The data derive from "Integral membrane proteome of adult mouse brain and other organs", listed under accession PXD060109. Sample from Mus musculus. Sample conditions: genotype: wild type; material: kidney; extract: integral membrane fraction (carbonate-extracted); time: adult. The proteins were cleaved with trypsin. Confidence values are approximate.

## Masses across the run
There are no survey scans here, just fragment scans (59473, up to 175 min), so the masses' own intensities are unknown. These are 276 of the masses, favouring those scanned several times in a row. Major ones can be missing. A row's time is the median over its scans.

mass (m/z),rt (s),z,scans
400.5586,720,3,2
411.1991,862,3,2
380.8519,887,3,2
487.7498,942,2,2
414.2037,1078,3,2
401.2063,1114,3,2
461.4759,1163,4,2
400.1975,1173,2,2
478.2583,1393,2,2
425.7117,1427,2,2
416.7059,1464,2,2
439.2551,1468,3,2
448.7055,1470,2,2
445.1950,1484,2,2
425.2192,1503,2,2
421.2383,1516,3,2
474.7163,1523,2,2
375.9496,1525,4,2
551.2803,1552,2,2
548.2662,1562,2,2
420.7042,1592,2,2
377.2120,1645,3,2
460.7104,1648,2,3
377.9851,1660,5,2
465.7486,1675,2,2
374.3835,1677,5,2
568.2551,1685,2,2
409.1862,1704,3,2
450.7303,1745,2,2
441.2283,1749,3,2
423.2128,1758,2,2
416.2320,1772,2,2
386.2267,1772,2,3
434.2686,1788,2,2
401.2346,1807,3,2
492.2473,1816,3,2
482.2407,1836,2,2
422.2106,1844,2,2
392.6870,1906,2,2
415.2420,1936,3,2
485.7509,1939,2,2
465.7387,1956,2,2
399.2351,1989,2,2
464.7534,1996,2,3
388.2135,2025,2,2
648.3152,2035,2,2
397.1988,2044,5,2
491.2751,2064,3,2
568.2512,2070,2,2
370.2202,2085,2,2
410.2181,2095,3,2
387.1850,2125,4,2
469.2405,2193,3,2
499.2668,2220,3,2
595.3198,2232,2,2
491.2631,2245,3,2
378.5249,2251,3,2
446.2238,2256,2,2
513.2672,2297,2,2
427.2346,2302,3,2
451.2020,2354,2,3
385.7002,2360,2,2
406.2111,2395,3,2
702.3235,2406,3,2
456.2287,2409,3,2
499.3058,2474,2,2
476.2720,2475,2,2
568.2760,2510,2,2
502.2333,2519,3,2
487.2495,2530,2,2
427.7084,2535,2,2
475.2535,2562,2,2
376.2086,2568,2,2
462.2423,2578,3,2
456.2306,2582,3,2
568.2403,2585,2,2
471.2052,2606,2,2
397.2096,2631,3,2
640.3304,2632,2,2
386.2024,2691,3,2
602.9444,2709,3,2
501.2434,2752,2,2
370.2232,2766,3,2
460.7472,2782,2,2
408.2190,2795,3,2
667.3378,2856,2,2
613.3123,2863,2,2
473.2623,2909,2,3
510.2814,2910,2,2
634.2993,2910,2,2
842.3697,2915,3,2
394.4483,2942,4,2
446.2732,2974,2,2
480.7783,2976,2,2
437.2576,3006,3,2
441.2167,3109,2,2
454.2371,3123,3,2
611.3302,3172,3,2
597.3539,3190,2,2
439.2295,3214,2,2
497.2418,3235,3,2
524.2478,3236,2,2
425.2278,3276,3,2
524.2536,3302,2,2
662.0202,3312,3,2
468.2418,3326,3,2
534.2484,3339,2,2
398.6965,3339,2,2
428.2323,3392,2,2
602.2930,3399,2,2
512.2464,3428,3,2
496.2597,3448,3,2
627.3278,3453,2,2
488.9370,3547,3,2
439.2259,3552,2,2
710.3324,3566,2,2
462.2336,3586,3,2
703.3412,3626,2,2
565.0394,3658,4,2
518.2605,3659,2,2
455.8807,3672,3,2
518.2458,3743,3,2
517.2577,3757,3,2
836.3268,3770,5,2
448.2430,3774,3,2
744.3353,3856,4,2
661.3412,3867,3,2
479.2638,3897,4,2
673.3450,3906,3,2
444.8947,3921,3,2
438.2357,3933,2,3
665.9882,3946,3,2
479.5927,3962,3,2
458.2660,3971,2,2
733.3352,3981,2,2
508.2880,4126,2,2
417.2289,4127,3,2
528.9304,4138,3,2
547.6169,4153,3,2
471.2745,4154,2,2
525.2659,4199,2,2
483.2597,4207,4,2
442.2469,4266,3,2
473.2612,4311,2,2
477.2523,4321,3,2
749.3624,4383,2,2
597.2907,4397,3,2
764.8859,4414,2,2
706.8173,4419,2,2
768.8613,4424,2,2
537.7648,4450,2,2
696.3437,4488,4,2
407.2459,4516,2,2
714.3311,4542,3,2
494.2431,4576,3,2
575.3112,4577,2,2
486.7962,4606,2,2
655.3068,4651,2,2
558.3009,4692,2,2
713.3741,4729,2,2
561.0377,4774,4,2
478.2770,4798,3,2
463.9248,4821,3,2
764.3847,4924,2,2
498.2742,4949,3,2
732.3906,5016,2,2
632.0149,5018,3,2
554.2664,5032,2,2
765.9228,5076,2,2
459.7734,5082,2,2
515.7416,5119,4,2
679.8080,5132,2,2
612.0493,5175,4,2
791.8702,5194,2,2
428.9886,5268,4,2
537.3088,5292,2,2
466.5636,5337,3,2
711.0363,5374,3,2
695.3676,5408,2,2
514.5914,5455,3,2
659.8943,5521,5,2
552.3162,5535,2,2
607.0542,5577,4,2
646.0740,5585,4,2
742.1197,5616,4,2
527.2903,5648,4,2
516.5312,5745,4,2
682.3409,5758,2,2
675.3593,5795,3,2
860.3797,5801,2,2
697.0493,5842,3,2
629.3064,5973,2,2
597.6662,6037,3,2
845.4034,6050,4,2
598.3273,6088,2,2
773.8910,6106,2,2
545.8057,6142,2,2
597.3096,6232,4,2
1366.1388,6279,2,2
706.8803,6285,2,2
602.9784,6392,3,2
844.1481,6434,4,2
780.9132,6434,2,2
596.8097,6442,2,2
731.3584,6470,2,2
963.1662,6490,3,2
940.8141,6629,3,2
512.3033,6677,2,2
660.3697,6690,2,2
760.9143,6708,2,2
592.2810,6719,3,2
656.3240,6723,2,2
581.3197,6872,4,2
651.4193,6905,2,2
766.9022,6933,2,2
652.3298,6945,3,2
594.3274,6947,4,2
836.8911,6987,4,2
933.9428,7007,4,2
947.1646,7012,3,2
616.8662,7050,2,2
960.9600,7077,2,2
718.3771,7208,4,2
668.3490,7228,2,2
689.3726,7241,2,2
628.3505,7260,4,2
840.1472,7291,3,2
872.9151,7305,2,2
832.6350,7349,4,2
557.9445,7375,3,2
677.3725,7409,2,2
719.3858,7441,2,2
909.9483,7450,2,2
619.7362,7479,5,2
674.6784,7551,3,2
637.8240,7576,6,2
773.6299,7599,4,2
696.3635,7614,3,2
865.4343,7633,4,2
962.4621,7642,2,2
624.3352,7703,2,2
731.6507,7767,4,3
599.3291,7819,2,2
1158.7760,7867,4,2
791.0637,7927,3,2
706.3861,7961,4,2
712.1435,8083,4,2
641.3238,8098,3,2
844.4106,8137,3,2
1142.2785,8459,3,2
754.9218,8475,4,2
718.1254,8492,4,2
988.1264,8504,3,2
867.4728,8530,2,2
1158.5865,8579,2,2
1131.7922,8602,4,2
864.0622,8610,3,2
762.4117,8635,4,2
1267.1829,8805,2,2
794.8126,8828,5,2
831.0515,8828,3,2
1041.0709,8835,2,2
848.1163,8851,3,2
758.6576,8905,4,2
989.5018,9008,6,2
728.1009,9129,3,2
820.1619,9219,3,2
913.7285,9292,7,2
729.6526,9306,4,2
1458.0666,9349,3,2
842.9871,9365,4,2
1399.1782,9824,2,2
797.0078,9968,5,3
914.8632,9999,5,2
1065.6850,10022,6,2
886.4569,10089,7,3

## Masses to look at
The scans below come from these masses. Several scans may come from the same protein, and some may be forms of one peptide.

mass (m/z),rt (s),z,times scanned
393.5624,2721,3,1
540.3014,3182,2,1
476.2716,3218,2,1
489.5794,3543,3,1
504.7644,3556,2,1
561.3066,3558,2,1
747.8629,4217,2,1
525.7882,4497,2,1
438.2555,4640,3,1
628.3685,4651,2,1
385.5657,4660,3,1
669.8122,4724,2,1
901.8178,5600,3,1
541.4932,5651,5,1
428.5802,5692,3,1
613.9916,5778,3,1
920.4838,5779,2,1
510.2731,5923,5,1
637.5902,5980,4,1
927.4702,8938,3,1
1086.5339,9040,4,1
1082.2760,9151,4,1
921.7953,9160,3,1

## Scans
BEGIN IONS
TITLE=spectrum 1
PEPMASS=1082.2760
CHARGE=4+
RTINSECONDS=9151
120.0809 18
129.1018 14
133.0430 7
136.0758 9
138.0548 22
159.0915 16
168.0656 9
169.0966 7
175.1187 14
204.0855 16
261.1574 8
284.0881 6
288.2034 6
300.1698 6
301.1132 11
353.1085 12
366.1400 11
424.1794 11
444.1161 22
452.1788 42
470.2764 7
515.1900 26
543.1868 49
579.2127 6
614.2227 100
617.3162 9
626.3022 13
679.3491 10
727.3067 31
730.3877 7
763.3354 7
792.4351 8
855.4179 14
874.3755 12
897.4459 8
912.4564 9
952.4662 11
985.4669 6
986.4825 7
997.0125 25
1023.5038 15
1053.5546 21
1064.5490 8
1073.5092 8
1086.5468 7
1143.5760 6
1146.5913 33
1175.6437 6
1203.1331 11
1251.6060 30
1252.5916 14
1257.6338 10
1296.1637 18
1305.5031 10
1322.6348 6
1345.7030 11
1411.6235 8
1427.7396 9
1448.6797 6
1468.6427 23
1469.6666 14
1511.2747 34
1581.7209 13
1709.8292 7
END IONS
Match: [Gln->pyro-Glu]-QGDC[Carbamidomethyl]VALFMGNEPAYVWIWLGLLKLGC[Carbamidomethyl]PMAC[Carbamidomethyl]LNYNIR
Est. probability: 99%
Peaks accounted for:
b(6): 614.22
b(5): 543.19
y(25)++: 1511.27
y(19)++: 1146.59
b(7): 727.31
y(10): 1251.61
a(5): 515.19
y(17)++: 997.01
y(12): 1468.64
b(4): 444.12
y(18)++: 1053.55
immonium F: 120.08
y(21)++: 1296.16
immonium W: 159.09
y(8): 1023.50
y(1): 175.12
y(14)++: 855.42
y(10)++: 626.30
y(13): 1581.72
b(8): 874.38
y(22)++: 1345.70
int GNE: 301.11
y(7): 952.47
y(20)++: 1203.13
y(5): 679.35
immonium Y: 136.08
y(6): 792.44
y(11): 1411.62
int LF: 261.16
y(14): 1709.83
immonium C(cam): 133.04
int PA: 169.10
int IWLG: 470.28
int PAYVWI: 730.39
int WI: 300.17
y(2): 288.20
b(3): 284.09

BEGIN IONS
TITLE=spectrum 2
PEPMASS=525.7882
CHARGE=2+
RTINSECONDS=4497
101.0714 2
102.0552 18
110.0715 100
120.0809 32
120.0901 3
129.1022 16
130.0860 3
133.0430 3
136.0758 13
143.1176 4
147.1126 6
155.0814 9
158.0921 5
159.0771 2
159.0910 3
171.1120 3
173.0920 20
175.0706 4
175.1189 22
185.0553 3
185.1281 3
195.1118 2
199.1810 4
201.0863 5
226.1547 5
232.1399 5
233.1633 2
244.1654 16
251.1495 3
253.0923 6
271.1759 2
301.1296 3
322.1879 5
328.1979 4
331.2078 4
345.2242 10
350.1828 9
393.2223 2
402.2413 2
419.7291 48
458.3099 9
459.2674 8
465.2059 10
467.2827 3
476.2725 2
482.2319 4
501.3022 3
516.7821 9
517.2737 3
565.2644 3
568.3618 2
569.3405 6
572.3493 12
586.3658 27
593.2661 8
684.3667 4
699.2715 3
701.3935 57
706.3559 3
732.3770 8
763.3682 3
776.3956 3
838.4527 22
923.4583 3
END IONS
Match: [Formyl]-ALHDQLGLR
Est. probability: 90%
Peaks accounted for:
immonium H: 110.07
y(6): 701.39
y(7)++: 419.73
y(5): 586.37
y(7): 838.45
y(1): 175.12
b(4): 465.21
y(3): 345.22
y(4): 458.31
b(3): 350.18
p-H2O++: 516.78
b(5): 593.27
int HD: 253.09
y(5)-NH3: 569.34
y(1)-NH3: 158.09
a(3): 322.19
y(3)-NH3: 328.20
y(6)-NH3: 684.37
int LG-CO: 143.12
a(2): 185.13
b(6): 706.36
int LG: 171.11
int LH: 251.15
p-NH3++: 517.27
b(7): 763.37
y(2)-NH3: 271.18
immonium Q: 101.07
y(8)++: 476.27
b(2)-H2O: 195.11

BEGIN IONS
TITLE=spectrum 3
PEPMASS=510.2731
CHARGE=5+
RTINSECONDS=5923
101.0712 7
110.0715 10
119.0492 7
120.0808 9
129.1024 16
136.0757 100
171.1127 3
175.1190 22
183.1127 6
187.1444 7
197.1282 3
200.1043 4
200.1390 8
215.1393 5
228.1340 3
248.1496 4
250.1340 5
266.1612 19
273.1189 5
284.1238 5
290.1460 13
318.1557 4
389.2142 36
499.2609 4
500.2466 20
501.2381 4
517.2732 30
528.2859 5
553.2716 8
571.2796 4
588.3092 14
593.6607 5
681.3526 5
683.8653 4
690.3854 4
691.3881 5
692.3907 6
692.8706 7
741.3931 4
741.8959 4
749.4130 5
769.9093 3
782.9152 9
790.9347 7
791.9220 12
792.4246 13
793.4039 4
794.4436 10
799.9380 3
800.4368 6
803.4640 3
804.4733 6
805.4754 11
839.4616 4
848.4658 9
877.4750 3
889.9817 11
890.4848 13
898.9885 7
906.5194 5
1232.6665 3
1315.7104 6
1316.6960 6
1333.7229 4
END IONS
Match: TPHKPFLLFRDETLTYAQVDR
Est. probability: 90%
Peaks accounted for:
immonium Y: 136.08
y(3): 389.21
y(4): 517.27
y(1): 175.12
y(4)-NH3: 500.25
int HK: 266.16
y(5): 588.31
b(15)-H2O++ 13C: 890.48
b(13)++ 13C: 792.42
y(2): 290.15
b(13)++: 791.92
b(15)-H2O++: 889.98
immonium H: 110.07
b(13)-H2O++: 782.92
b(14)++: 848.47
immonium F: 120.08
int QV-CO: 200.14
b(15)++: 898.99
int TL-CO: 187.14
immonium Q: 101.07
int TL: 215.14
y(2)-NH3: 273.12
y(4)-H2O++: 250.13
b(13)+++: 528.29
y(5)-NH3: 571.28
int AQ: 200.10
b(14)-H2O++: 839.46
b(3)-H2O: 318.16
b(12)++ 13C: 741.90
b(12)++: 741.39
y(4)-H2O: 499.26
int QV: 228.13
int TL-H2O: 197.13
b(7)-H2O: 803.46
a(2): 171.11

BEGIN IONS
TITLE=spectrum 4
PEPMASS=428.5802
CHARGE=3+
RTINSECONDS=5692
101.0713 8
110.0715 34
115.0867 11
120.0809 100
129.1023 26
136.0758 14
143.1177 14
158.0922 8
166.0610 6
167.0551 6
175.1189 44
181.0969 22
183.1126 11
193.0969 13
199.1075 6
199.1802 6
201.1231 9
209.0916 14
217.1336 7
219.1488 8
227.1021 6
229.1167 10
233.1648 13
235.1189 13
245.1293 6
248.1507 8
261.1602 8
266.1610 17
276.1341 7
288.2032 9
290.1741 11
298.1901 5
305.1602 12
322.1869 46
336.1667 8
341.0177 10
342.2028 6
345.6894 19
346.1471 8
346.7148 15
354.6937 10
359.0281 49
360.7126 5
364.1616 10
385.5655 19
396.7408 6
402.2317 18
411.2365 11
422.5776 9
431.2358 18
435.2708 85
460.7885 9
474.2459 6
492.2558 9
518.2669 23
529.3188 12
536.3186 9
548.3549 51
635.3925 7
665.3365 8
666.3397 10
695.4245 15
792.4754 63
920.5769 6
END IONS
Match: [Formyl]-TPHKPFLLFR
Est. probability: 85%
Alternatives: anything else - 15%
Peaks accounted for:
immonium F: 120.08
y(3): 435.27
y(6): 792.48
y(4): 548.35
y(2): 322.19
y(1): 175.12
immonium H: 110.07
y(9)+++: 385.57
int HK: 266.16
y(5): 695.42
b(2)-H2O: 209.09
int PH: 235.12
int FL-CO: 233.16
y(8)++: 529.32
y(2)-NH3: 305.16
b(3): 364.16
p-H2O+++: 422.58
b(4): 492.26
y(7)++: 460.79
y(1)-NH3: 158.09
a(3): 336.17
b(3)-H2O: 346.15
int FL: 261.16
int PF-CO: 217.13
b(2): 227.10
int PF: 245.13
a(2): 199.11
y(6)++: 396.74
b(4)-H2O: 474.25
y(7): 920.58

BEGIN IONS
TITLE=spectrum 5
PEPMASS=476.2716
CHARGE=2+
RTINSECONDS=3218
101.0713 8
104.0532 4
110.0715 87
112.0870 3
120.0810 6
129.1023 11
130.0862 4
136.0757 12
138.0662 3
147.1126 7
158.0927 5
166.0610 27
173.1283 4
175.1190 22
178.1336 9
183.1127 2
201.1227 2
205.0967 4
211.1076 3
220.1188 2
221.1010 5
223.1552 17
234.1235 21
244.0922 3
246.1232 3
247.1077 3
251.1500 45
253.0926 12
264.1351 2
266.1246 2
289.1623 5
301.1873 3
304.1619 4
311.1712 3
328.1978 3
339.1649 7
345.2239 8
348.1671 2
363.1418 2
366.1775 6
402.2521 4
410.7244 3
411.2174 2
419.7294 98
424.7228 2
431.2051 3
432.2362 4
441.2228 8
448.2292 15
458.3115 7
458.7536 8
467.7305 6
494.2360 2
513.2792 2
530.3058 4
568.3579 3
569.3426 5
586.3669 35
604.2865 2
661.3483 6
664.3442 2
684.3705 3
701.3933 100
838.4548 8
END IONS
Compared with scan 2, this peptide measures about 99.03 Da lighter. Recurring here: scan 2's y(1), y(3), y(4), y(5), y(6), y(7) and y(7)++. Moved by the same mass: scan 2's b(3) to 251.15 (b(2) here), b(4) to 366.18 (b(3) here), b(5) to 494.24 (b(4) here), b(7) to 664.34 (b(6) here).
Match: LHDQLGLR
Est. probability: 99%
Peaks accounted for:
y(6): 701.39
y(7)++: 419.73
immonium H: 110.07
b(2): 251.15
y(5): 586.37
y(1): 175.12
a(2): 223.16
int HD: 253.09
immonium Q: 101.07
y(7): 838.45
y(3): 345.22
y(4): 458.31
b(3): 366.18
y(5)-NH3: 569.34
y(1)-NH3: 158.09
b(5)++: 304.16
y(7)-H2O++: 410.72
y(6)-NH3: 684.37
int DQ: 244.09
y(3)-NH3: 328.20
immonium R-NH3: 112.09
b(6): 664.34
b(4): 494.24
y(7)-NH3++: 411.22
b(3)-H2O: 348.17

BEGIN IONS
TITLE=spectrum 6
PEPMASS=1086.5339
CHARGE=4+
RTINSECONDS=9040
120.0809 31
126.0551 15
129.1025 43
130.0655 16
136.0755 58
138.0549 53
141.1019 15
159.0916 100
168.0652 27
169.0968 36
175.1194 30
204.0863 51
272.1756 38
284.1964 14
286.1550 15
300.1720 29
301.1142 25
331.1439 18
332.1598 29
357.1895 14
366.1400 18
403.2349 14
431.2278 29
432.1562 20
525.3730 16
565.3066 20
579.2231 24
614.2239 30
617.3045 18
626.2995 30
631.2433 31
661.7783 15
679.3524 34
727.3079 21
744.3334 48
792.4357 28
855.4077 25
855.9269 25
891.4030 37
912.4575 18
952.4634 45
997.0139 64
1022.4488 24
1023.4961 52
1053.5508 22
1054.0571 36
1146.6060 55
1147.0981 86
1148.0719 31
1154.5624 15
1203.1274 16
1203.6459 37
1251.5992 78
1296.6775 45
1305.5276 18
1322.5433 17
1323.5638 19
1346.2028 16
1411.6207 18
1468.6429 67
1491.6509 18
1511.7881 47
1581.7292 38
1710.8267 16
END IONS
Against scan 1, this peptide measures about 17.03 Da heavier. The peaks in common include scan 1's y(11), y(12), y(13), y(14)++, y(17)++, y(18)++, y(19)++ and y(20)++. Moved by the same mass: scan 1's b(3) to 301.11, b(6) to 631.24, b(7) to 744.33, b(8) to 891.40.
Match: QGDC[Carbamidomethyl]VALFMGNEPAYVWIWLGLLKLGC[Carbamidomethyl]PMAC[Carbamidomethyl]LNYNIR
Est. probability: 99%
Peaks accounted for:
immonium W: 159.09
y(19)++ 13C: 1147.10
y(10): 1251.60
y(12): 1468.64
y(17)++: 997.01
immonium Y: 136.08
y(19)++: 1146.61
y(8): 1023.50
b(7): 744.33
y(7): 952.46
int WI-CO: 272.18
y(13): 1581.73
b(8): 891.40
y(18)++ 13C: 1054.06
int PA: 169.10
y(5): 679.35
b(6): 631.24
immonium F: 120.08
b(6)-NH3: 614.22
y(10)++: 626.30
y(1): 175.12
int PAY: 332.16
int WI: 300.17
int PAYV: 431.23
y(6): 792.44
b(3): 301.11
y(14)++: 855.41
b(9): 1022.45
y(18)++: 1053.55
b(7)-NH3: 727.31
y(4): 565.31
int GDC[Carbamidomethyl]V: 432.16
y(11): 1411.62
int PAYVW: 617.30
b(12)-NH3: 1305.53
int C[Carbamidomethyl]VA: 331.14
b(12): 1322.54
y(20)++: 1203.13
int PA-CO: 141.10
int VW: 286.16
int VAL: 284.20
int WLG: 357.19

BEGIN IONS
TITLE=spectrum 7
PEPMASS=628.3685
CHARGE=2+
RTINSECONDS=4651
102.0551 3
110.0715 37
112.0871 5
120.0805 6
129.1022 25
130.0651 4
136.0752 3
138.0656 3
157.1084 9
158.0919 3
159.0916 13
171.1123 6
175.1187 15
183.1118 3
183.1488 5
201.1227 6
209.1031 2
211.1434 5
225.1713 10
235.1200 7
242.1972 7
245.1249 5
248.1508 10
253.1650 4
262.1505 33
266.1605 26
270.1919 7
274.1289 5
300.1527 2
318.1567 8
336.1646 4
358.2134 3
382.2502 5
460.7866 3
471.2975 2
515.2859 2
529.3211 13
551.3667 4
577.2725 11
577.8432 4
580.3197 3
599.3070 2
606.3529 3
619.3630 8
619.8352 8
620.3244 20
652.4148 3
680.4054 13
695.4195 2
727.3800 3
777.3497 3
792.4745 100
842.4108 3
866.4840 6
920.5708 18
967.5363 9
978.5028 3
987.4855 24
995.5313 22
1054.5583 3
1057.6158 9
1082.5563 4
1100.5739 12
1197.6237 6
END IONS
Against scan 4, the neutral mass is about 28.00 Da lighter. Recurring here: that scan's y(1), y(5), y(6), y(7), y(7)++ and y(8)++. Moved by the same mass: that scan's b(3) to 336.16.
Match: TPHKPFLLFR
Est. probability: 99%
Peaks accounted for:
y(6): 792.47
immonium H: 110.07
y(7): 920.57
y(1): 175.12
y(8)++: 529.32
y(8): 1057.62
y(1)-H2O: 157.11
b(3)-H2O: 318.16
p-H2O++: 619.36
a(2): 171.11
immonium F: 120.08
immonium R-NH3: 112.09
b(3): 336.16
y(9)++: 577.84
int PFL: 358.21
y(7)++: 460.79
y(1)-NH3: 158.09
y(5): 695.42
int PFLL: 471.30

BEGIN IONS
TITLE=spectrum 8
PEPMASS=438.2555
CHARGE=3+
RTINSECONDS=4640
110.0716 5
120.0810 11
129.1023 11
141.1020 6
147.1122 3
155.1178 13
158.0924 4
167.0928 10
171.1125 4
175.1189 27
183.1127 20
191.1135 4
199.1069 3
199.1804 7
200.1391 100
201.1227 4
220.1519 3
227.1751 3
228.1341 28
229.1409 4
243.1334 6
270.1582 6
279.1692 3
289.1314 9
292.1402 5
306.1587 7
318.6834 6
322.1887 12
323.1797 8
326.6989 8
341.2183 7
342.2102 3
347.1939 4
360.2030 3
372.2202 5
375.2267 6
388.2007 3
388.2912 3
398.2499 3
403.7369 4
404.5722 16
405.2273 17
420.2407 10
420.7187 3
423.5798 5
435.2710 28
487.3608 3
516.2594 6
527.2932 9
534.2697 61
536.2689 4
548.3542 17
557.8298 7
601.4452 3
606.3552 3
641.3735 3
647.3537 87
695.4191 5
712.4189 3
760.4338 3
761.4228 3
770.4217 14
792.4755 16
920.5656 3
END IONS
Compared with scan 7, this peptide measures about 57.02 Da heavier. Shared peaks include scan 7's y(1), y(5), y(6) and y(7). Moved by the same mass, divided by the ion's charge: scan 7's y(8)++ to 557.83, y(9)++ to 606.36.
Match: TPH[Carbamidomethyl]KPFLLFR
Est. probability: 80%
Alternatives: TPHK[Carbamidomethyl]PFLLFR - 10%
Peaks accounted for (first sequence):
y(3): 435.27
y(1): 175.12
y(4): 548.35
y(6): 792.48
y(9)+++: 404.57
y(2): 322.19
immonium F: 120.08
y(8)++: 557.83
immonium H: 110.07
y(8)+++: 372.22
y(5): 695.42
a(2): 171.11
y(1)-NH3: 158.09
y(9)++: 606.36
y(7): 920.57
b(2): 199.11

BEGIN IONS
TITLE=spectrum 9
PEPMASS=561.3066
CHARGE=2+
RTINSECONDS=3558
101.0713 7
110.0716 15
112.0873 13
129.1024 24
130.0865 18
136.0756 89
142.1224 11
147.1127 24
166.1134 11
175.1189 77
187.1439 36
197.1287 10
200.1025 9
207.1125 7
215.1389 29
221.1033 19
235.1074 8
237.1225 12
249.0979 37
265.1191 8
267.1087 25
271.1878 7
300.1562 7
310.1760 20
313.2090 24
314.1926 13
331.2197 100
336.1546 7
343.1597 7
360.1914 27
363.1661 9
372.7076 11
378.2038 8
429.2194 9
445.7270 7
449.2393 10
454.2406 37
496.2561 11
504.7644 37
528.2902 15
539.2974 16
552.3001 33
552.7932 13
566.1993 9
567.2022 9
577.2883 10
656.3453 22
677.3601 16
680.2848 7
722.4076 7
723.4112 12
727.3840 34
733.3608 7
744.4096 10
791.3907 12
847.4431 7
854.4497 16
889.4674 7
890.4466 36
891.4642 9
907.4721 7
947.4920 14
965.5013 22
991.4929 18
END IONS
Match: LTYAQVDRR
Est. probability: 99%
Peaks accounted for:
y(2): 331.22
immonium Y: 136.08
y(1): 175.12
y(7)++: 454.24
y(8)++: 504.76
a(2): 187.14
y(7)-NH3: 890.45
y(6)-NH3: 727.38
p-H2O++: 552.30
b(2): 215.14
b(3)-H2O: 360.19
y(2)-H2O: 313.21
y(5)-NH3: 656.35
y(8)-NH3: 991.49
y(4)-NH3: 528.29
b(8): 947.49
y(2)-NH3: 314.19
p-NH3++: 552.79
immonium R-NH3: 112.09
b(7): 791.39
int TY-CO: 237.12
y(6)++: 372.71
y(8)-NH3++: 496.26
b(2)-H2O: 197.13
y(6): 744.41
b(4): 449.24
int YAQ: 363.17
y(3)-NH3: 429.22
int AQ: 200.10
int YA: 235.11
int TY: 265.12
b(3): 378.20
y(7)-NH3++: 445.73
int QVD: 343.16
int TYA: 336.15
immonium Q: 101.07
int YA-CO: 207.11
y(7)-H2O: 889.47
y(7): 907.47

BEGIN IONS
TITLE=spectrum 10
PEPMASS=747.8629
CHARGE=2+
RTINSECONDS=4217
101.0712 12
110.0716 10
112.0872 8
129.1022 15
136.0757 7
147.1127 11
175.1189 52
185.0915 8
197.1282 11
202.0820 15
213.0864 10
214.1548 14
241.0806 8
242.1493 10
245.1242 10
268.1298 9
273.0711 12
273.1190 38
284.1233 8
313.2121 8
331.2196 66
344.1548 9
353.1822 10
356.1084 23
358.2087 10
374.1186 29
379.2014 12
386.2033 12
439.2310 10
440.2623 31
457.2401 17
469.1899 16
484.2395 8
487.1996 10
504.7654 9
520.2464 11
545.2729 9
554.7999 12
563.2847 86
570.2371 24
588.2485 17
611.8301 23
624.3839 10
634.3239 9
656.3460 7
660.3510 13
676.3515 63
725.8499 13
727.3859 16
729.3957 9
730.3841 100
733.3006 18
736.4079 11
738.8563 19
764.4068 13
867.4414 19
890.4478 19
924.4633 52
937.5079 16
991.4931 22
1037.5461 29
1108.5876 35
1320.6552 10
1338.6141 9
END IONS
Compared with scan 9, the neutral mass is about 373.11 Da heavier. The peaks in common include scan 9's y(1), y(2) and y(8)++. Shifted by that mass: scan 9's b(2) to 588.25 (b(5) here).
Match: [Formyl]-DETLTYAQVDRR
Est. probability: 90%
Peaks accounted for:
y(2): 331.22
y(11)++: 676.35
y(1): 175.12
b(3): 374.12
b(5)-H2O: 570.24
b(3)-H2O: 356.11
y(10)++: 611.83
y(8)-NH3: 991.49
p-H2O++: 738.86
y(7)-NH3: 890.45
b(6)-H2O: 733.30
b(5): 588.25
y(6)-NH3: 727.39
b(4)-H2O: 469.19
b(2): 273.07
immonium Q: 101.07
b(4): 487.20
y(8)++: 504.77
immonium R-NH3: 112.09
immonium Y: 136.08
y(5)-NH3: 656.35

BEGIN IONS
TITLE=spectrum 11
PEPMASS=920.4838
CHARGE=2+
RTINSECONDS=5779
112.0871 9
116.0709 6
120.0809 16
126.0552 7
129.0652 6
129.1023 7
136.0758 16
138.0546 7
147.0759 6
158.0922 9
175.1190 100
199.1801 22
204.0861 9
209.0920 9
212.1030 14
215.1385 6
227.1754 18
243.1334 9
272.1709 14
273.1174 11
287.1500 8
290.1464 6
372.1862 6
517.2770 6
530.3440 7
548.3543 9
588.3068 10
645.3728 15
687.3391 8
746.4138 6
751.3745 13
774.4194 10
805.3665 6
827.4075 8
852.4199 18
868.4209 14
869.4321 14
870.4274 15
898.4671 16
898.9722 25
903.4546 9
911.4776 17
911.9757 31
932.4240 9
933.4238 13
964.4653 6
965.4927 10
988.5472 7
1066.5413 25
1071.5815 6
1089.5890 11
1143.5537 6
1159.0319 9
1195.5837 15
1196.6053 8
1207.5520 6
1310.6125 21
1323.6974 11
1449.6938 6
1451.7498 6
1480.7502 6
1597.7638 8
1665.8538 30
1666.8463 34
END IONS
Against scan 3, the neutral mass is about 707.38 Da lighter. The peaks in common include that scan's y(1), y(2), y(4) and y(5).
Match: LLFRDETLTYAQVDR
Est. probability: 99%
Peaks accounted for:
y(1): 175.12
b(14) 13C: 1666.85
p-NH3++: 911.98
b(14): 1665.85
y(9): 1066.54
a(2): 199.18
y(11): 1310.61
y(7): 852.42
b(2): 227.18
p-H2O++: 911.48
immonium F: 120.08
immonium Y: 136.08
b(5): 645.37
y(10): 1195.58
y(6): 751.37
b(9): 1089.59
b(11): 1323.70
y(2)-NH3: 273.12
y(8): 965.49
b(6): 774.42
y(5): 588.31
y(1)-NH3: 158.09
immonium R-NH3: 112.09
b(8): 988.55
b(4): 530.34
int TL: 215.14
y(4): 517.28
b(9)-H2O: 1071.58
y(12)-NH3: 1449.69
b(12): 1451.75
y(3)-NH3: 372.19
y(2): 290.15

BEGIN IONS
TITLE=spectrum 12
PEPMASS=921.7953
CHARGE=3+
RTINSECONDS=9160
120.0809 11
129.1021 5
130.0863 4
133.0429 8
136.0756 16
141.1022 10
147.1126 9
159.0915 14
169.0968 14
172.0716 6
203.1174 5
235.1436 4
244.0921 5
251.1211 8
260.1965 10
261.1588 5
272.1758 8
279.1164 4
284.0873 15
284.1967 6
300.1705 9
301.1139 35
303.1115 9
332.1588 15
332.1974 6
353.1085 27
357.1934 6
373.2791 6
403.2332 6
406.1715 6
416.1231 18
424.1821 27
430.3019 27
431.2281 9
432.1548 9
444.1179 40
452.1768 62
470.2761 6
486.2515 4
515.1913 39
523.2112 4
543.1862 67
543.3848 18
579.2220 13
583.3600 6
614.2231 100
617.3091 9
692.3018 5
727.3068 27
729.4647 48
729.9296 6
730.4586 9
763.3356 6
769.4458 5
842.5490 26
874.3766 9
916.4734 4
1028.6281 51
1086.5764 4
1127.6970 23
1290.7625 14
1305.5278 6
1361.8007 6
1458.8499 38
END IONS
Compared with scan 1, this peptide measures about 1562.71 Da lighter. The peaks in common include that scan's b(3), b(4), b(5), b(6), b(7) and b(8). Moved by the same mass, divided by the ion's charge: that scan's y(14) to 147.11 (y(1) here), y(25)++ to 729.93 (y(12)++ here).
Match: [Gln->pyro-Glu]-QGDC[Carbamidomethyl]VALFMGNEPAYVWIWLGLLK
Est. probability: 99%
Peaks accounted for:
b(6): 614.22
b(5): 543.19
y(8): 1028.63
y(6): 729.46
b(4): 444.12
a(5): 515.19
y(12): 1458.85
int GNE: 301.11
b(7): 727.31
y(4): 430.30
y(7): 842.55
y(9): 1127.70
a(4): 416.12
y(5): 543.38
immonium Y: 136.08
b(3): 284.09
int PAY: 332.16
immonium W: 159.09
int PA: 169.10
y(10): 1290.76
immonium F: 120.08
y(2): 260.20
int PA-CO: 141.10
int PAYV: 431.23
int GDC[Carbamidomethyl]V: 432.15
b(8): 874.38
int MGN: 303.11
int WI: 300.17
y(1): 147.11
int PAYVW: 617.31
int FM-CO: 251.12
int WI-CO: 272.18
immonium C(cam): 133.04
y(3): 373.28
b(12): 1305.53
int IWLG: 470.28
y(11): 1361.80
y(12)++: 729.93
int WLG: 357.19
int ALF: 332.20
int GN: 172.07
int VAL: 284.20
y(1)-H2O: 129.10
int NE: 244.09
int LF: 261.16
y(1)-NH3: 130.09
int FM: 279.12
int WIW: 486.25

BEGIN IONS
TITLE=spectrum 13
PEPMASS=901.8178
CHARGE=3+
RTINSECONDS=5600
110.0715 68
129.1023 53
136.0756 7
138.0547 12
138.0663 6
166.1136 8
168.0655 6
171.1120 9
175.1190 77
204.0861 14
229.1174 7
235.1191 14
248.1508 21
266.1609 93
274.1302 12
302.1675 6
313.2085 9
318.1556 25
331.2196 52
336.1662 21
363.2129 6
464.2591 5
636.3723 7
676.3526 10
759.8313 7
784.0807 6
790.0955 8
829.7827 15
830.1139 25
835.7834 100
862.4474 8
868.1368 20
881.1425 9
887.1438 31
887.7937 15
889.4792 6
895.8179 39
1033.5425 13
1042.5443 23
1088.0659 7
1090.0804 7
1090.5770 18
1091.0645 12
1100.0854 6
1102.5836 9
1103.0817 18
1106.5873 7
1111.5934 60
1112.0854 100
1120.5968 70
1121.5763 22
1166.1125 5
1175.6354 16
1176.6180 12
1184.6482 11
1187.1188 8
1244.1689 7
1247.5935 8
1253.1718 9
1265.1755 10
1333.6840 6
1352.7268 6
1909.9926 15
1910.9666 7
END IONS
Compared with scan 7, this peptide measures about 1447.71 Da heavier. The peaks in common include that scan's b(3) and y(1). Moved by the same mass, divided by the ion's charge: that scan's y(7)++ to 1184.65 (y(19)++ here), y(8)++ to 1253.17 (y(20)++ here).
Match: TPHKPFLLFRDETLTYAQVDRR
Est. probability: 90%
Peaks accounted for:
y(20)+++: 835.78
y(18)-NH3++: 1112.09
int HK: 266.16
y(1): 175.12
y(18)++: 1120.60
immonium H: 110.07
y(18)-H2O++: 1111.59
y(2): 331.22
p-H2O+++: 895.82
b(3)-H2O: 318.16
b(3): 336.17
y(21)+++: 868.14
y(19)-H2O++: 1175.64
int PH: 235.12
y(19)++: 1184.65
y(11)++: 676.35
b(21)++: 1265.18
y(2)-H2O: 313.21
y(20)++: 1253.17
a(2): 171.11
y(19)+++: 790.10
y(2)++: 166.11
b(20)++: 1187.12
y(20)-H2O++: 1244.17
immonium Y: 136.08
int PHK: 363.21
y(11)-H2O: 1333.68
b(4): 464.26

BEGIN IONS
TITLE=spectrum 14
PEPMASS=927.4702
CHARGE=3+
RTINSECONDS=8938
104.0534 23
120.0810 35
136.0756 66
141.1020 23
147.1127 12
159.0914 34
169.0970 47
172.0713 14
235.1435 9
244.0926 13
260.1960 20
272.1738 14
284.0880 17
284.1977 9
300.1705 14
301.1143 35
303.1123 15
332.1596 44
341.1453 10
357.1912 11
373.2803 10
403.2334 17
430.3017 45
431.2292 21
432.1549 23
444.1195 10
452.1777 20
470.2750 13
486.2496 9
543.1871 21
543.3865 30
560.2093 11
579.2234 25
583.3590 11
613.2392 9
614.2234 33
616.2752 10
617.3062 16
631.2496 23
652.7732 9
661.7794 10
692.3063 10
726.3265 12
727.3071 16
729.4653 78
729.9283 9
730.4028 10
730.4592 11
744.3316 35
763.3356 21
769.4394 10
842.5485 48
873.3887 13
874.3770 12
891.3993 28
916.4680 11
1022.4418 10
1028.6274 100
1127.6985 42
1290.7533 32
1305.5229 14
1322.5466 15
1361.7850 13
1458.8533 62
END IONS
Relative to scan 12, this peptide measures about 17.02 Da heavier. Shared peaks include scan 12's y(6), y(7), y(8), y(9), y(10), y(11), y(12) and y(12)++. Shifted by that mass: scan 12's b(3) to 301.11, b(5) to 560.21, b(6) to 631.25, b(7) to 744.33, b(8) to 891.40.
Match: QGDC[Carbamidomethyl]VALFMGNEPAYVWIWLGLLK
Est. probability: 99%
Peaks accounted for:
y(8): 1028.63
y(6): 729.47
immonium Y: 136.08
y(12): 1458.85
y(7): 842.55
int PA: 169.10
y(4): 430.30
int PAY: 332.16
y(9): 1127.70
immonium F: 120.08
b(3): 301.11
b(7): 744.33
immonium W: 159.09
b(6)-NH3: 614.22
y(10): 1290.75
y(5): 543.39
b(8): 891.40
int GDC[Carbamidomethyl]V: 432.15
int PA-CO: 141.10
b(6): 631.25
immonium M: 104.05
int PAYV: 431.23
b(5)-NH3: 543.19
y(2): 260.20
b(3)-NH3: 284.09
int PAYVW: 617.31
b(7)-NH3: 727.31
b(12): 1322.55
int MGN: 303.11
b(12)-NH3: 1305.52
int WI-CO: 272.17
int GN: 172.07
int WI: 300.17
y(11): 1361.79
int NE: 244.09
b(8)-H2O: 873.39
int IWLG: 470.28
b(7)-H2O: 726.33
b(8)-NH3: 874.38
y(1): 147.11
b(5): 560.21
int WLG: 357.19
b(9): 1022.44
y(3): 373.28
int NEP: 341.15
b(4)-NH3: 444.12
int VAL: 284.20
b(6)-H2O: 613.24
y(12)++: 729.93
int WIW: 486.25

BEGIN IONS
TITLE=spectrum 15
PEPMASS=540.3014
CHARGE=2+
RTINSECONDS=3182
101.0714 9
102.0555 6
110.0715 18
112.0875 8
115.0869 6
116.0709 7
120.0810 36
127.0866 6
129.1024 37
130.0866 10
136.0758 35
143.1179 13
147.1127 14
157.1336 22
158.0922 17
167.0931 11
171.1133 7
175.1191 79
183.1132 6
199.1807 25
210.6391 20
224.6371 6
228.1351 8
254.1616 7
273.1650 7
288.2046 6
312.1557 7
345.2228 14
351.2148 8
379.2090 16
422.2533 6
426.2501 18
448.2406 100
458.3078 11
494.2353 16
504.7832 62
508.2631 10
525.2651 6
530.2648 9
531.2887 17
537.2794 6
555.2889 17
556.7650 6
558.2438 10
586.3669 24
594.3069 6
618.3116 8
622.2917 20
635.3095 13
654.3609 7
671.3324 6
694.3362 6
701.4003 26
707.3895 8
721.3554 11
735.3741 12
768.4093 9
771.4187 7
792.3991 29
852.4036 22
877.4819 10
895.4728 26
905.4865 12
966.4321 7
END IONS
Against scan 2, this peptide measures about 29.03 Da heavier. Shared peaks include that scan's y(1), y(3), y(4), y(5) and y(6). Shifted by that mass: that scan's b(3) to 379.21, b(4) to 494.24, b(5) to 622.29, b(6) to 735.37, b(7) to 792.40.
Match: ALH[Carbamidomethyl]DQLGLR
Est. probability: 90%
Peaks accounted for:
y(7)++: 448.24
y(1): 175.12
y(8)++: 504.78
b(7): 792.40
y(6): 701.40
y(7): 895.47
y(5): 586.37
a(2): 157.13
b(5): 622.29
immonium H: 110.07
y(1)-NH3: 158.09
b(3): 379.21
b(4): 494.24
y(3): 345.22
int LG-CO: 143.12
b(8): 905.49
b(6): 735.37
y(4): 458.31
immonium Q: 101.07
immonium R-NH3: 112.09
a(3): 351.21
int LG: 171.11
y(2): 288.20

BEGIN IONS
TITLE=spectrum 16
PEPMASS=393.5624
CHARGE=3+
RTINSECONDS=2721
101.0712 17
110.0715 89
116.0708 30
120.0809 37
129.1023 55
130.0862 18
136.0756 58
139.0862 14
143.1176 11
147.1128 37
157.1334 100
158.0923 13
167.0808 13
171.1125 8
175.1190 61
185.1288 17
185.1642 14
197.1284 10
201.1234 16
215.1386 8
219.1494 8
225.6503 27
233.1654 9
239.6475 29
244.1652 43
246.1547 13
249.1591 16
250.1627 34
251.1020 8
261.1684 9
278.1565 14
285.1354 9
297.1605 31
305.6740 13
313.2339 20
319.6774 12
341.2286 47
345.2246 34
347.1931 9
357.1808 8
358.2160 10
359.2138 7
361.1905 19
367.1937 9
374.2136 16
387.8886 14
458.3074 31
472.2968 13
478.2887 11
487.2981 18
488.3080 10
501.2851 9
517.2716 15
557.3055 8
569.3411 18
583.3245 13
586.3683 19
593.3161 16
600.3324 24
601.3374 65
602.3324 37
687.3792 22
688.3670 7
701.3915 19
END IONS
Relative to scan 15, this peptide measures about 99.08 Da heavier. The peaks in common include scan 15's y(1), y(3), y(4), y(5) and y(6). Moved by the same mass: that scan's b(3) to 478.29 (b(4) here), b(4) to 593.32 (b(5) here).
Match: RALHDQLGLR
Est. probability: 99%
Peaks accounted for:
immonium H: 110.07
y(1): 175.12
b(3): 341.23
y(3): 345.22
b(5)++: 297.16
y(4): 458.31
b(4)++: 239.65
a(3): 313.23
y(5): 586.37
y(6): 701.39
b(6)++: 361.19
y(5)-NH3: 569.34
immonium Q: 101.07
b(5): 593.32
p-NH3+++: 387.89
y(1)-NH3: 158.09
b(4): 478.29

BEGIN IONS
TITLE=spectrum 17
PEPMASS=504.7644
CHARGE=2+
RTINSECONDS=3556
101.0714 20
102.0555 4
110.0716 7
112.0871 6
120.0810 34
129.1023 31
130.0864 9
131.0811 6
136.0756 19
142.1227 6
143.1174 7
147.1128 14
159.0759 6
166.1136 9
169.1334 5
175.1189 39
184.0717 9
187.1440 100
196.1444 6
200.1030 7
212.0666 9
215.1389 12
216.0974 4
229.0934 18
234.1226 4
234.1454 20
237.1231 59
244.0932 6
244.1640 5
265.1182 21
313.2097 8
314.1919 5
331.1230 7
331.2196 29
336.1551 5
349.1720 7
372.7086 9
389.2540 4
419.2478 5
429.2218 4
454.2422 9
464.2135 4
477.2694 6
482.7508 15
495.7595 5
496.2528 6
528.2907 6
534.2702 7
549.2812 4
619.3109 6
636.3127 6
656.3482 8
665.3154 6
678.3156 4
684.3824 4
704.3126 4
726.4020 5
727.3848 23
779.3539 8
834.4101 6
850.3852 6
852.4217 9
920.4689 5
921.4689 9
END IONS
Compared with scan 9, this peptide measures about 113.08 Da lighter. Recurring here: scan 9's y(1), y(2), y(6)++ and y(7)++. Moved by the same mass: scan 9's b(3) to 265.12 (b(2) here), b(4) to 336.16 (b(3) here), b(7) to 678.32 (b(6) here), b(8) to 834.41 (b(7) here).
Match: TYAQVDRR
Est. probability: 99%
Peaks accounted for:
a(2): 237.12
y(1): 175.12
y(2): 331.22
y(6)-NH3: 727.38
b(2): 265.12
immonium Q: 101.07
immonium Y: 136.08
y(7)++: 454.24
y(6)++: 372.71
y(5)-NH3: 656.35
y(2)-H2O: 313.21
immonium R-NH3: 112.09
b(7): 834.41
y(4)-NH3: 528.29
p-NH3++: 496.25
y(2)-NH3: 314.19
y(6)-H2O: 726.40
p-H2O++: 495.76
b(3): 336.16
b(4): 464.21
y(3)-NH3: 429.22
b(6): 678.32

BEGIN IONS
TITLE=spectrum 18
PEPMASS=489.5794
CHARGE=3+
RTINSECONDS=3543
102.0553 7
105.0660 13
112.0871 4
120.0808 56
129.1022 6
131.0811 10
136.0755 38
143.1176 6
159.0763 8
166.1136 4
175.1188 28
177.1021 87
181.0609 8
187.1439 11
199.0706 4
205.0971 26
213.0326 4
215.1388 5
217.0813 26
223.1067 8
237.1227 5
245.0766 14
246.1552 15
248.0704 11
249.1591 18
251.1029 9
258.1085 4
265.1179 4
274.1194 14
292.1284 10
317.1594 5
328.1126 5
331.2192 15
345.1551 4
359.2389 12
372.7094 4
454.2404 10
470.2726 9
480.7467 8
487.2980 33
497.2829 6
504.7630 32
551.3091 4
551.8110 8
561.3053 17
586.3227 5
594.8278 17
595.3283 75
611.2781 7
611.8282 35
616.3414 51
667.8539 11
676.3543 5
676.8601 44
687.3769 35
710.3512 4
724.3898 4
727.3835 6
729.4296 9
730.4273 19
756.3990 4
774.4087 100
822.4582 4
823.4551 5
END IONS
Relative to scan 10, this peptide measures about 27.99 Da lighter. Recurring here: scan 10's y(1), y(2), y(8)++, y(10)++ and y(11)++. Shifted by that mass: that scan's b(2) to 245.08.
Match: DETLTYAQVDRR
Est. probability: 99%
Peaks accounted for:
immonium Y: 136.08
y(10)++: 611.83
y(8)++: 504.76
y(1): 175.12
a(2): 217.08
y(9)++: 561.31
y(2): 331.22
b(2): 245.08
y(7)++: 454.24
immonium E: 102.06
y(6)-NH3: 727.38
y(11)++: 676.35
b(3)-H2O: 328.11
y(2)++: 166.11
immonium R-NH3: 112.09
y(6)++: 372.71

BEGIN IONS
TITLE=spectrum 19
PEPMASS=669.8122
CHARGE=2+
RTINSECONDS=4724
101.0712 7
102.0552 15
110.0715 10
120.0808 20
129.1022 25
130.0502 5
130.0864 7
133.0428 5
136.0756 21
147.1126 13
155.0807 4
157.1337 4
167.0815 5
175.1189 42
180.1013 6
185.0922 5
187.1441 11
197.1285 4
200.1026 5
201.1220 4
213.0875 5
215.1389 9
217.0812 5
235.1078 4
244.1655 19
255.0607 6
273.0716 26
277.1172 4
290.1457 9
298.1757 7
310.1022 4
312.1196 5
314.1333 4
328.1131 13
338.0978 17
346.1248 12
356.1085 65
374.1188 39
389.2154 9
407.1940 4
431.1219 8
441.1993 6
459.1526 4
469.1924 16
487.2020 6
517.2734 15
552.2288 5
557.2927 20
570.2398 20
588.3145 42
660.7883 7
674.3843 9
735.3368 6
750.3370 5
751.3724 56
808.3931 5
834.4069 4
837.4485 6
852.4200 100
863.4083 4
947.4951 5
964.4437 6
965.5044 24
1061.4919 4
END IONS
Against scan 10, this peptide measures about 156.10 Da lighter. The peaks in common include scan 10's b(2), b(3), b(4) and y(1).
Match: [Formyl]-DETLTYAQVDR
Est. probability: 85%
Alternatives: anything else - 15%
Peaks accounted for:
y(7): 852.42
b(3)-H2O: 356.11
y(6): 751.37
y(5): 588.31
y(1): 175.12
b(3): 374.12
b(2): 273.07
y(8): 965.50
immonium Y: 136.08
b(5)-H2O: 570.24
b(4)-H2O: 469.19
immonium E: 102.06
y(4): 517.27
a(3): 346.12
int TL-CO: 187.14
int TL: 215.14
y(3): 389.22
y(2): 290.15
immonium Q: 101.07
b(4): 487.20
b(2)-H2O: 255.06
y(8)-H2O: 947.50
int AQ: 200.10
int YA: 235.11
y(7)-H2O: 834.41
int TL-H2O: 197.13

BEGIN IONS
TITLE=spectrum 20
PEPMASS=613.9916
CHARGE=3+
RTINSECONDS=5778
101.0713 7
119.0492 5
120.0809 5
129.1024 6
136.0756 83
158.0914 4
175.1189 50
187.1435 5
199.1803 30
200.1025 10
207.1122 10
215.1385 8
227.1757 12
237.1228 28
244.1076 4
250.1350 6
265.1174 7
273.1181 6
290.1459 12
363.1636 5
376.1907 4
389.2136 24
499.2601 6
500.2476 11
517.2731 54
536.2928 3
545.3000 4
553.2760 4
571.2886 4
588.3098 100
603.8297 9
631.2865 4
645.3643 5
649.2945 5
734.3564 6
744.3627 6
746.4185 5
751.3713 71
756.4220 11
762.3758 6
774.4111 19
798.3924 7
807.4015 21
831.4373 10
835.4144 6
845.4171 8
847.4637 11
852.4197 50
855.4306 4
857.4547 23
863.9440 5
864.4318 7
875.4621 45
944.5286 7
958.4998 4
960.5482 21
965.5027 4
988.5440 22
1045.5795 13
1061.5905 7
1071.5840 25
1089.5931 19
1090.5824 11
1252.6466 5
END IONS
Same neutral mass as scan 11, in a different charge state and at about the same time. Shared peaks include scan 11's b(9), y(1), y(2), y(4), y(5), y(6), y(7) and y(8).
Match: LLFRDETLTYAQVDR
Est. probability: 99%
Peaks accounted for:
y(5): 588.31
immonium Y: 136.08
y(6): 751.37
y(4): 517.27
y(1): 175.12
y(7): 852.42
b(7): 875.46
a(2): 199.18
int TY-CO: 237.12
b(9)-H2O: 1071.58
y(3): 389.21
b(7)-H2O: 857.45
b(8): 988.54
y(13)++: 807.40
a(8): 960.55
b(6): 774.41
b(9): 1089.59
y(2): 290.15
b(2): 227.18
a(7): 847.46
y(4)-NH3: 500.25
int AQ: 200.10
int TL: 215.14
immonium Q: 101.07
y(13)-H2O++: 798.39
int TY: 265.12
y(4)-H2O: 499.26
y(4)-H2O++: 250.14
y(2)-NH3: 273.12
b(5): 645.36
int YAQ: 363.16
a(6): 746.42
y(14)++: 863.94
b(10): 1252.65
int TL-CO: 187.14
immonium F: 120.08
y(8): 965.50
y(6)++: 376.19
y(5)-NH3: 571.29
y(1)-NH3: 158.09
b(9)++: 545.30
y(14)-NH3++: 855.43
b(9)-H2O++: 536.29

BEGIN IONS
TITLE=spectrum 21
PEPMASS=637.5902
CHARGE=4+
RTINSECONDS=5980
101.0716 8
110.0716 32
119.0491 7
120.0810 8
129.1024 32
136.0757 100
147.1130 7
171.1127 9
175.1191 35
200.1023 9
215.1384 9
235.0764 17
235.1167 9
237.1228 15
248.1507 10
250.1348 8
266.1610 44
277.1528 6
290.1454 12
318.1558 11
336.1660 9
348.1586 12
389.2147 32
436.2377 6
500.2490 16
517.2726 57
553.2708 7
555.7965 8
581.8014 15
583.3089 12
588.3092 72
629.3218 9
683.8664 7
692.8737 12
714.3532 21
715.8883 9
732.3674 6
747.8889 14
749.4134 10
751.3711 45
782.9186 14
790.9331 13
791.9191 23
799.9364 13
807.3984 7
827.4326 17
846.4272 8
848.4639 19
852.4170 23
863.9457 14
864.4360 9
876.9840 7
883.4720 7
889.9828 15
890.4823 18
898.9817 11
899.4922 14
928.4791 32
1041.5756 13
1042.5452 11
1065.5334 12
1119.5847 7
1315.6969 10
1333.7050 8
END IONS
The same neutral mass as scan 3, in a different charge state. Shared peaks include scan 3's b(13)++, b(14)++, b(15)++, y(1), y(2), y(3), y(4) and y(5).
Match: TPHKPFLLFRDETLTYAQVDR
Est. probability: 99%
Peaks accounted for:
immonium Y: 136.08
y(5): 588.31
y(4): 517.27
y(6): 751.37
int HK: 266.16
y(1): 175.12
immonium H: 110.07
y(3): 389.21
y(7): 852.42
b(13)++: 791.92
b(14)++: 848.46
b(15)-NH3++: 890.48
y(4)-NH3: 500.25
b(15)-H2O++: 889.98
b(13)-H2O++: 782.92
y(14)++: 863.95
y(2): 290.15
y(17)++: 1042.55
b(15)++: 898.98
b(3)-H2O: 318.16
a(2): 171.11
int AQ: 200.10
b(3): 336.17
int PH: 235.12
int TL: 215.14
immonium F: 120.08
immonium Q: 101.07
y(4)-H2O++: 250.13
y(13)++: 807.40
Likely interfering peptide: M[Oxidation]SLTLMFTTSK (2+), giving y(1) 147.11, b(2) 235.08, b(3) 348.16, y(4) 436.24, y(5) 583.31, y(6) 714.35, y(7) 827.43, y(8) 928.48

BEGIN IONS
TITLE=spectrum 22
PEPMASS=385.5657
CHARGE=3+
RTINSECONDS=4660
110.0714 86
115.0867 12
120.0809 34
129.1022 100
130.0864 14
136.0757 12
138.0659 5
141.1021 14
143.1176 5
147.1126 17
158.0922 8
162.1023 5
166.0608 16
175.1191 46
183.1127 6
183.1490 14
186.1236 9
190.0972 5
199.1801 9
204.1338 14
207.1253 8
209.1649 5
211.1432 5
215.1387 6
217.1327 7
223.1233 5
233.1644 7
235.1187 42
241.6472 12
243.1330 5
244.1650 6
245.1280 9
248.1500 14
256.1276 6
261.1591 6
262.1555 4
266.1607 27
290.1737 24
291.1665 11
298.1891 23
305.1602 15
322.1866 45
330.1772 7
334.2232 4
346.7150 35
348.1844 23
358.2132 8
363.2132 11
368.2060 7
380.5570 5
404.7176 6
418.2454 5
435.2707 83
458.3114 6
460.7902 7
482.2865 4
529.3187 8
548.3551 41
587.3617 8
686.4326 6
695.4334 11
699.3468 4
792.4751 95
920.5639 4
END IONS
Compared with scan 7, this peptide measures about 101.05 Da lighter. Recurring here: scan 7's y(1), y(6), y(7), y(7)++ and y(8)++. Moved by the same mass: that scan's b(3) to 235.12 (b(2) here).
Match: PHKPFLLFR
Est. probability: 99%
Peaks accounted for:
y(6): 792.48
immonium H: 110.07
y(3): 435.27
y(1): 175.12
y(2): 322.19
b(2): 235.12
y(4): 548.36
immonium F: 120.08
int HK: 266.16
y(2)-NH3: 305.16
b(3): 363.21
int PF: 245.13
int PFL: 358.21
y(8)++: 529.32
y(1)-NH3: 158.09
a(2): 207.13
int PF-CO: 217.13
int FL-CO: 233.16
y(7)++: 460.79
int FL: 261.16
y(3)-NH3: 418.25
y(7): 920.56

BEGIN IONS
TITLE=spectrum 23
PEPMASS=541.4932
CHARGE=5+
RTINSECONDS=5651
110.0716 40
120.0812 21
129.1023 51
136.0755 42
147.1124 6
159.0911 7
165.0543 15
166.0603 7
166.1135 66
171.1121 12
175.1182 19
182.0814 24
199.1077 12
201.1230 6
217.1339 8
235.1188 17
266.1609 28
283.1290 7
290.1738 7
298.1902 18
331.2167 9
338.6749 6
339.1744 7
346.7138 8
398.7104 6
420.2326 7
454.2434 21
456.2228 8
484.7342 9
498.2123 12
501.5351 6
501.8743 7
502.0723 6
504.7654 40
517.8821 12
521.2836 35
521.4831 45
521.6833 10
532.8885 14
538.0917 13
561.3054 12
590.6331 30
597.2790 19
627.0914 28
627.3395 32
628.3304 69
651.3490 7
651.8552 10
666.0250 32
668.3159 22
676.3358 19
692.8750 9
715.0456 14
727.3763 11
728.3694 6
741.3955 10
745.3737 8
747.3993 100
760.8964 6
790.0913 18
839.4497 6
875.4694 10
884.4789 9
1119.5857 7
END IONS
The same neutral mass as scan 13, at another charge. The peaks in common include that scan's y(1), y(2), y(2)++ and y(19)+++.
Match: TPHKPFLLFRDETLTYAQVDRR
Est. probability: 99%
Peaks accounted for:
y(18)+++: 747.40
y(15)+++: 628.33
y(2)++: 166.11
y(21)^5 13C: 521.48
immonium Y: 136.08
immonium H: 110.07
y(8)++: 504.77
y(21)^5: 521.28
y(16)+++: 666.03
y(14)+++: 590.63
int HK: 266.16
immonium F: 120.08
y(7)++: 454.24
y(1): 175.12
y(19)+++: 790.09
int PH: 235.12
y(17)+++: 715.05
p-NH3^5: 538.09
a(2): 171.11
b(2): 199.11
b(5): 561.31
y(6)-NH3: 727.38
y(21)^5 13C2: 521.68
b(12)++: 741.40
y(2): 331.22
y(20)^5: 501.87
y(20)^5 13C: 502.07
b(14)-H2O++: 839.45

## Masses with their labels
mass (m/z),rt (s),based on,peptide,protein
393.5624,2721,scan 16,RALHDQLGLR,Slc27a2
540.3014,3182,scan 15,ALH[Carbamidomethyl]DQLGLR,Slc27a2
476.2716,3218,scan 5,LHDQLGLR,Slc27a2
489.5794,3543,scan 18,DETLTYAQVDRR,Slc27a2
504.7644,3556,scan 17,TYAQVDRR,Slc27a2
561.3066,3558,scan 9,LTYAQVDRR,Slc27a2
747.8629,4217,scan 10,[Formyl]-DETLTYAQVDRR,Slc27a2
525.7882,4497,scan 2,[Formyl]-ALHDQLGLR,Slc27a2
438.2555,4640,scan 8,TPH[Carbamidomethyl]KPFLLFR (site uncertain),Slc27a2
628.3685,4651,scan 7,TPHKPFLLFR,Slc27a2
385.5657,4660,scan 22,PHKPFLLFR,Slc27a2
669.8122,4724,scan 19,[Formyl]-DETLTYAQVDR,Slc27a2
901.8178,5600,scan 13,TPHKPFLLFRDETLTYAQVDRR,Slc27a2
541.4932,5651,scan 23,TPHKPFLLFRDETLTYAQVDRR,Slc27a2
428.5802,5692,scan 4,[Formyl]-TPHKPFLLFR,Slc27a2
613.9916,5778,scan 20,LLFRDETLTYAQVDR,Slc27a2
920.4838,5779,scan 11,LLFRDETLTYAQVDR,Slc27a2
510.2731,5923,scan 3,TPHKPFLLFRDETLTYAQVDR,Slc27a2
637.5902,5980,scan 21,TPHKPFLLFRDETLTYAQVDR,Slc27a2
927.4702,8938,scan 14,QGDC[Carbamidomethyl]VALFMGNEPAYVWIWLGLLK,Slc27a2
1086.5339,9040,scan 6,QGDC[Carbamidomethyl]VALFMGNEPAYVWIWLGLLKLGC[Carbamidomethyl]PMAC[Carbamidomethyl]LNYNIR,Slc27a2
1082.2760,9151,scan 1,[Gln->pyro-Glu]-QGDC[Carbamidomethyl]VALFMGNEPAYVWIWLGLLKLGC[Carbamidomethyl]PMAC[Carbamidomethyl]LNYNIR,Slc27a2
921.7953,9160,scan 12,[Gln->pyro-Glu]-QGDC[Carbamidomethyl]VALFMGNEPAYVWIWLGLLK,Slc27a2

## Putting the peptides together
- Scans 1, 2, 3, 4, 5, 6, 7, 8, 9, 10, 11, 12, 13, 14, 15, 16, 17, 18, 19, 20, 21, 22 and 23: 14 peptides of Long-chain fatty acid transport protein 2 (Slc27a2, O35488). These scans cover residues 66-87 and 93-139 of its 620 residues.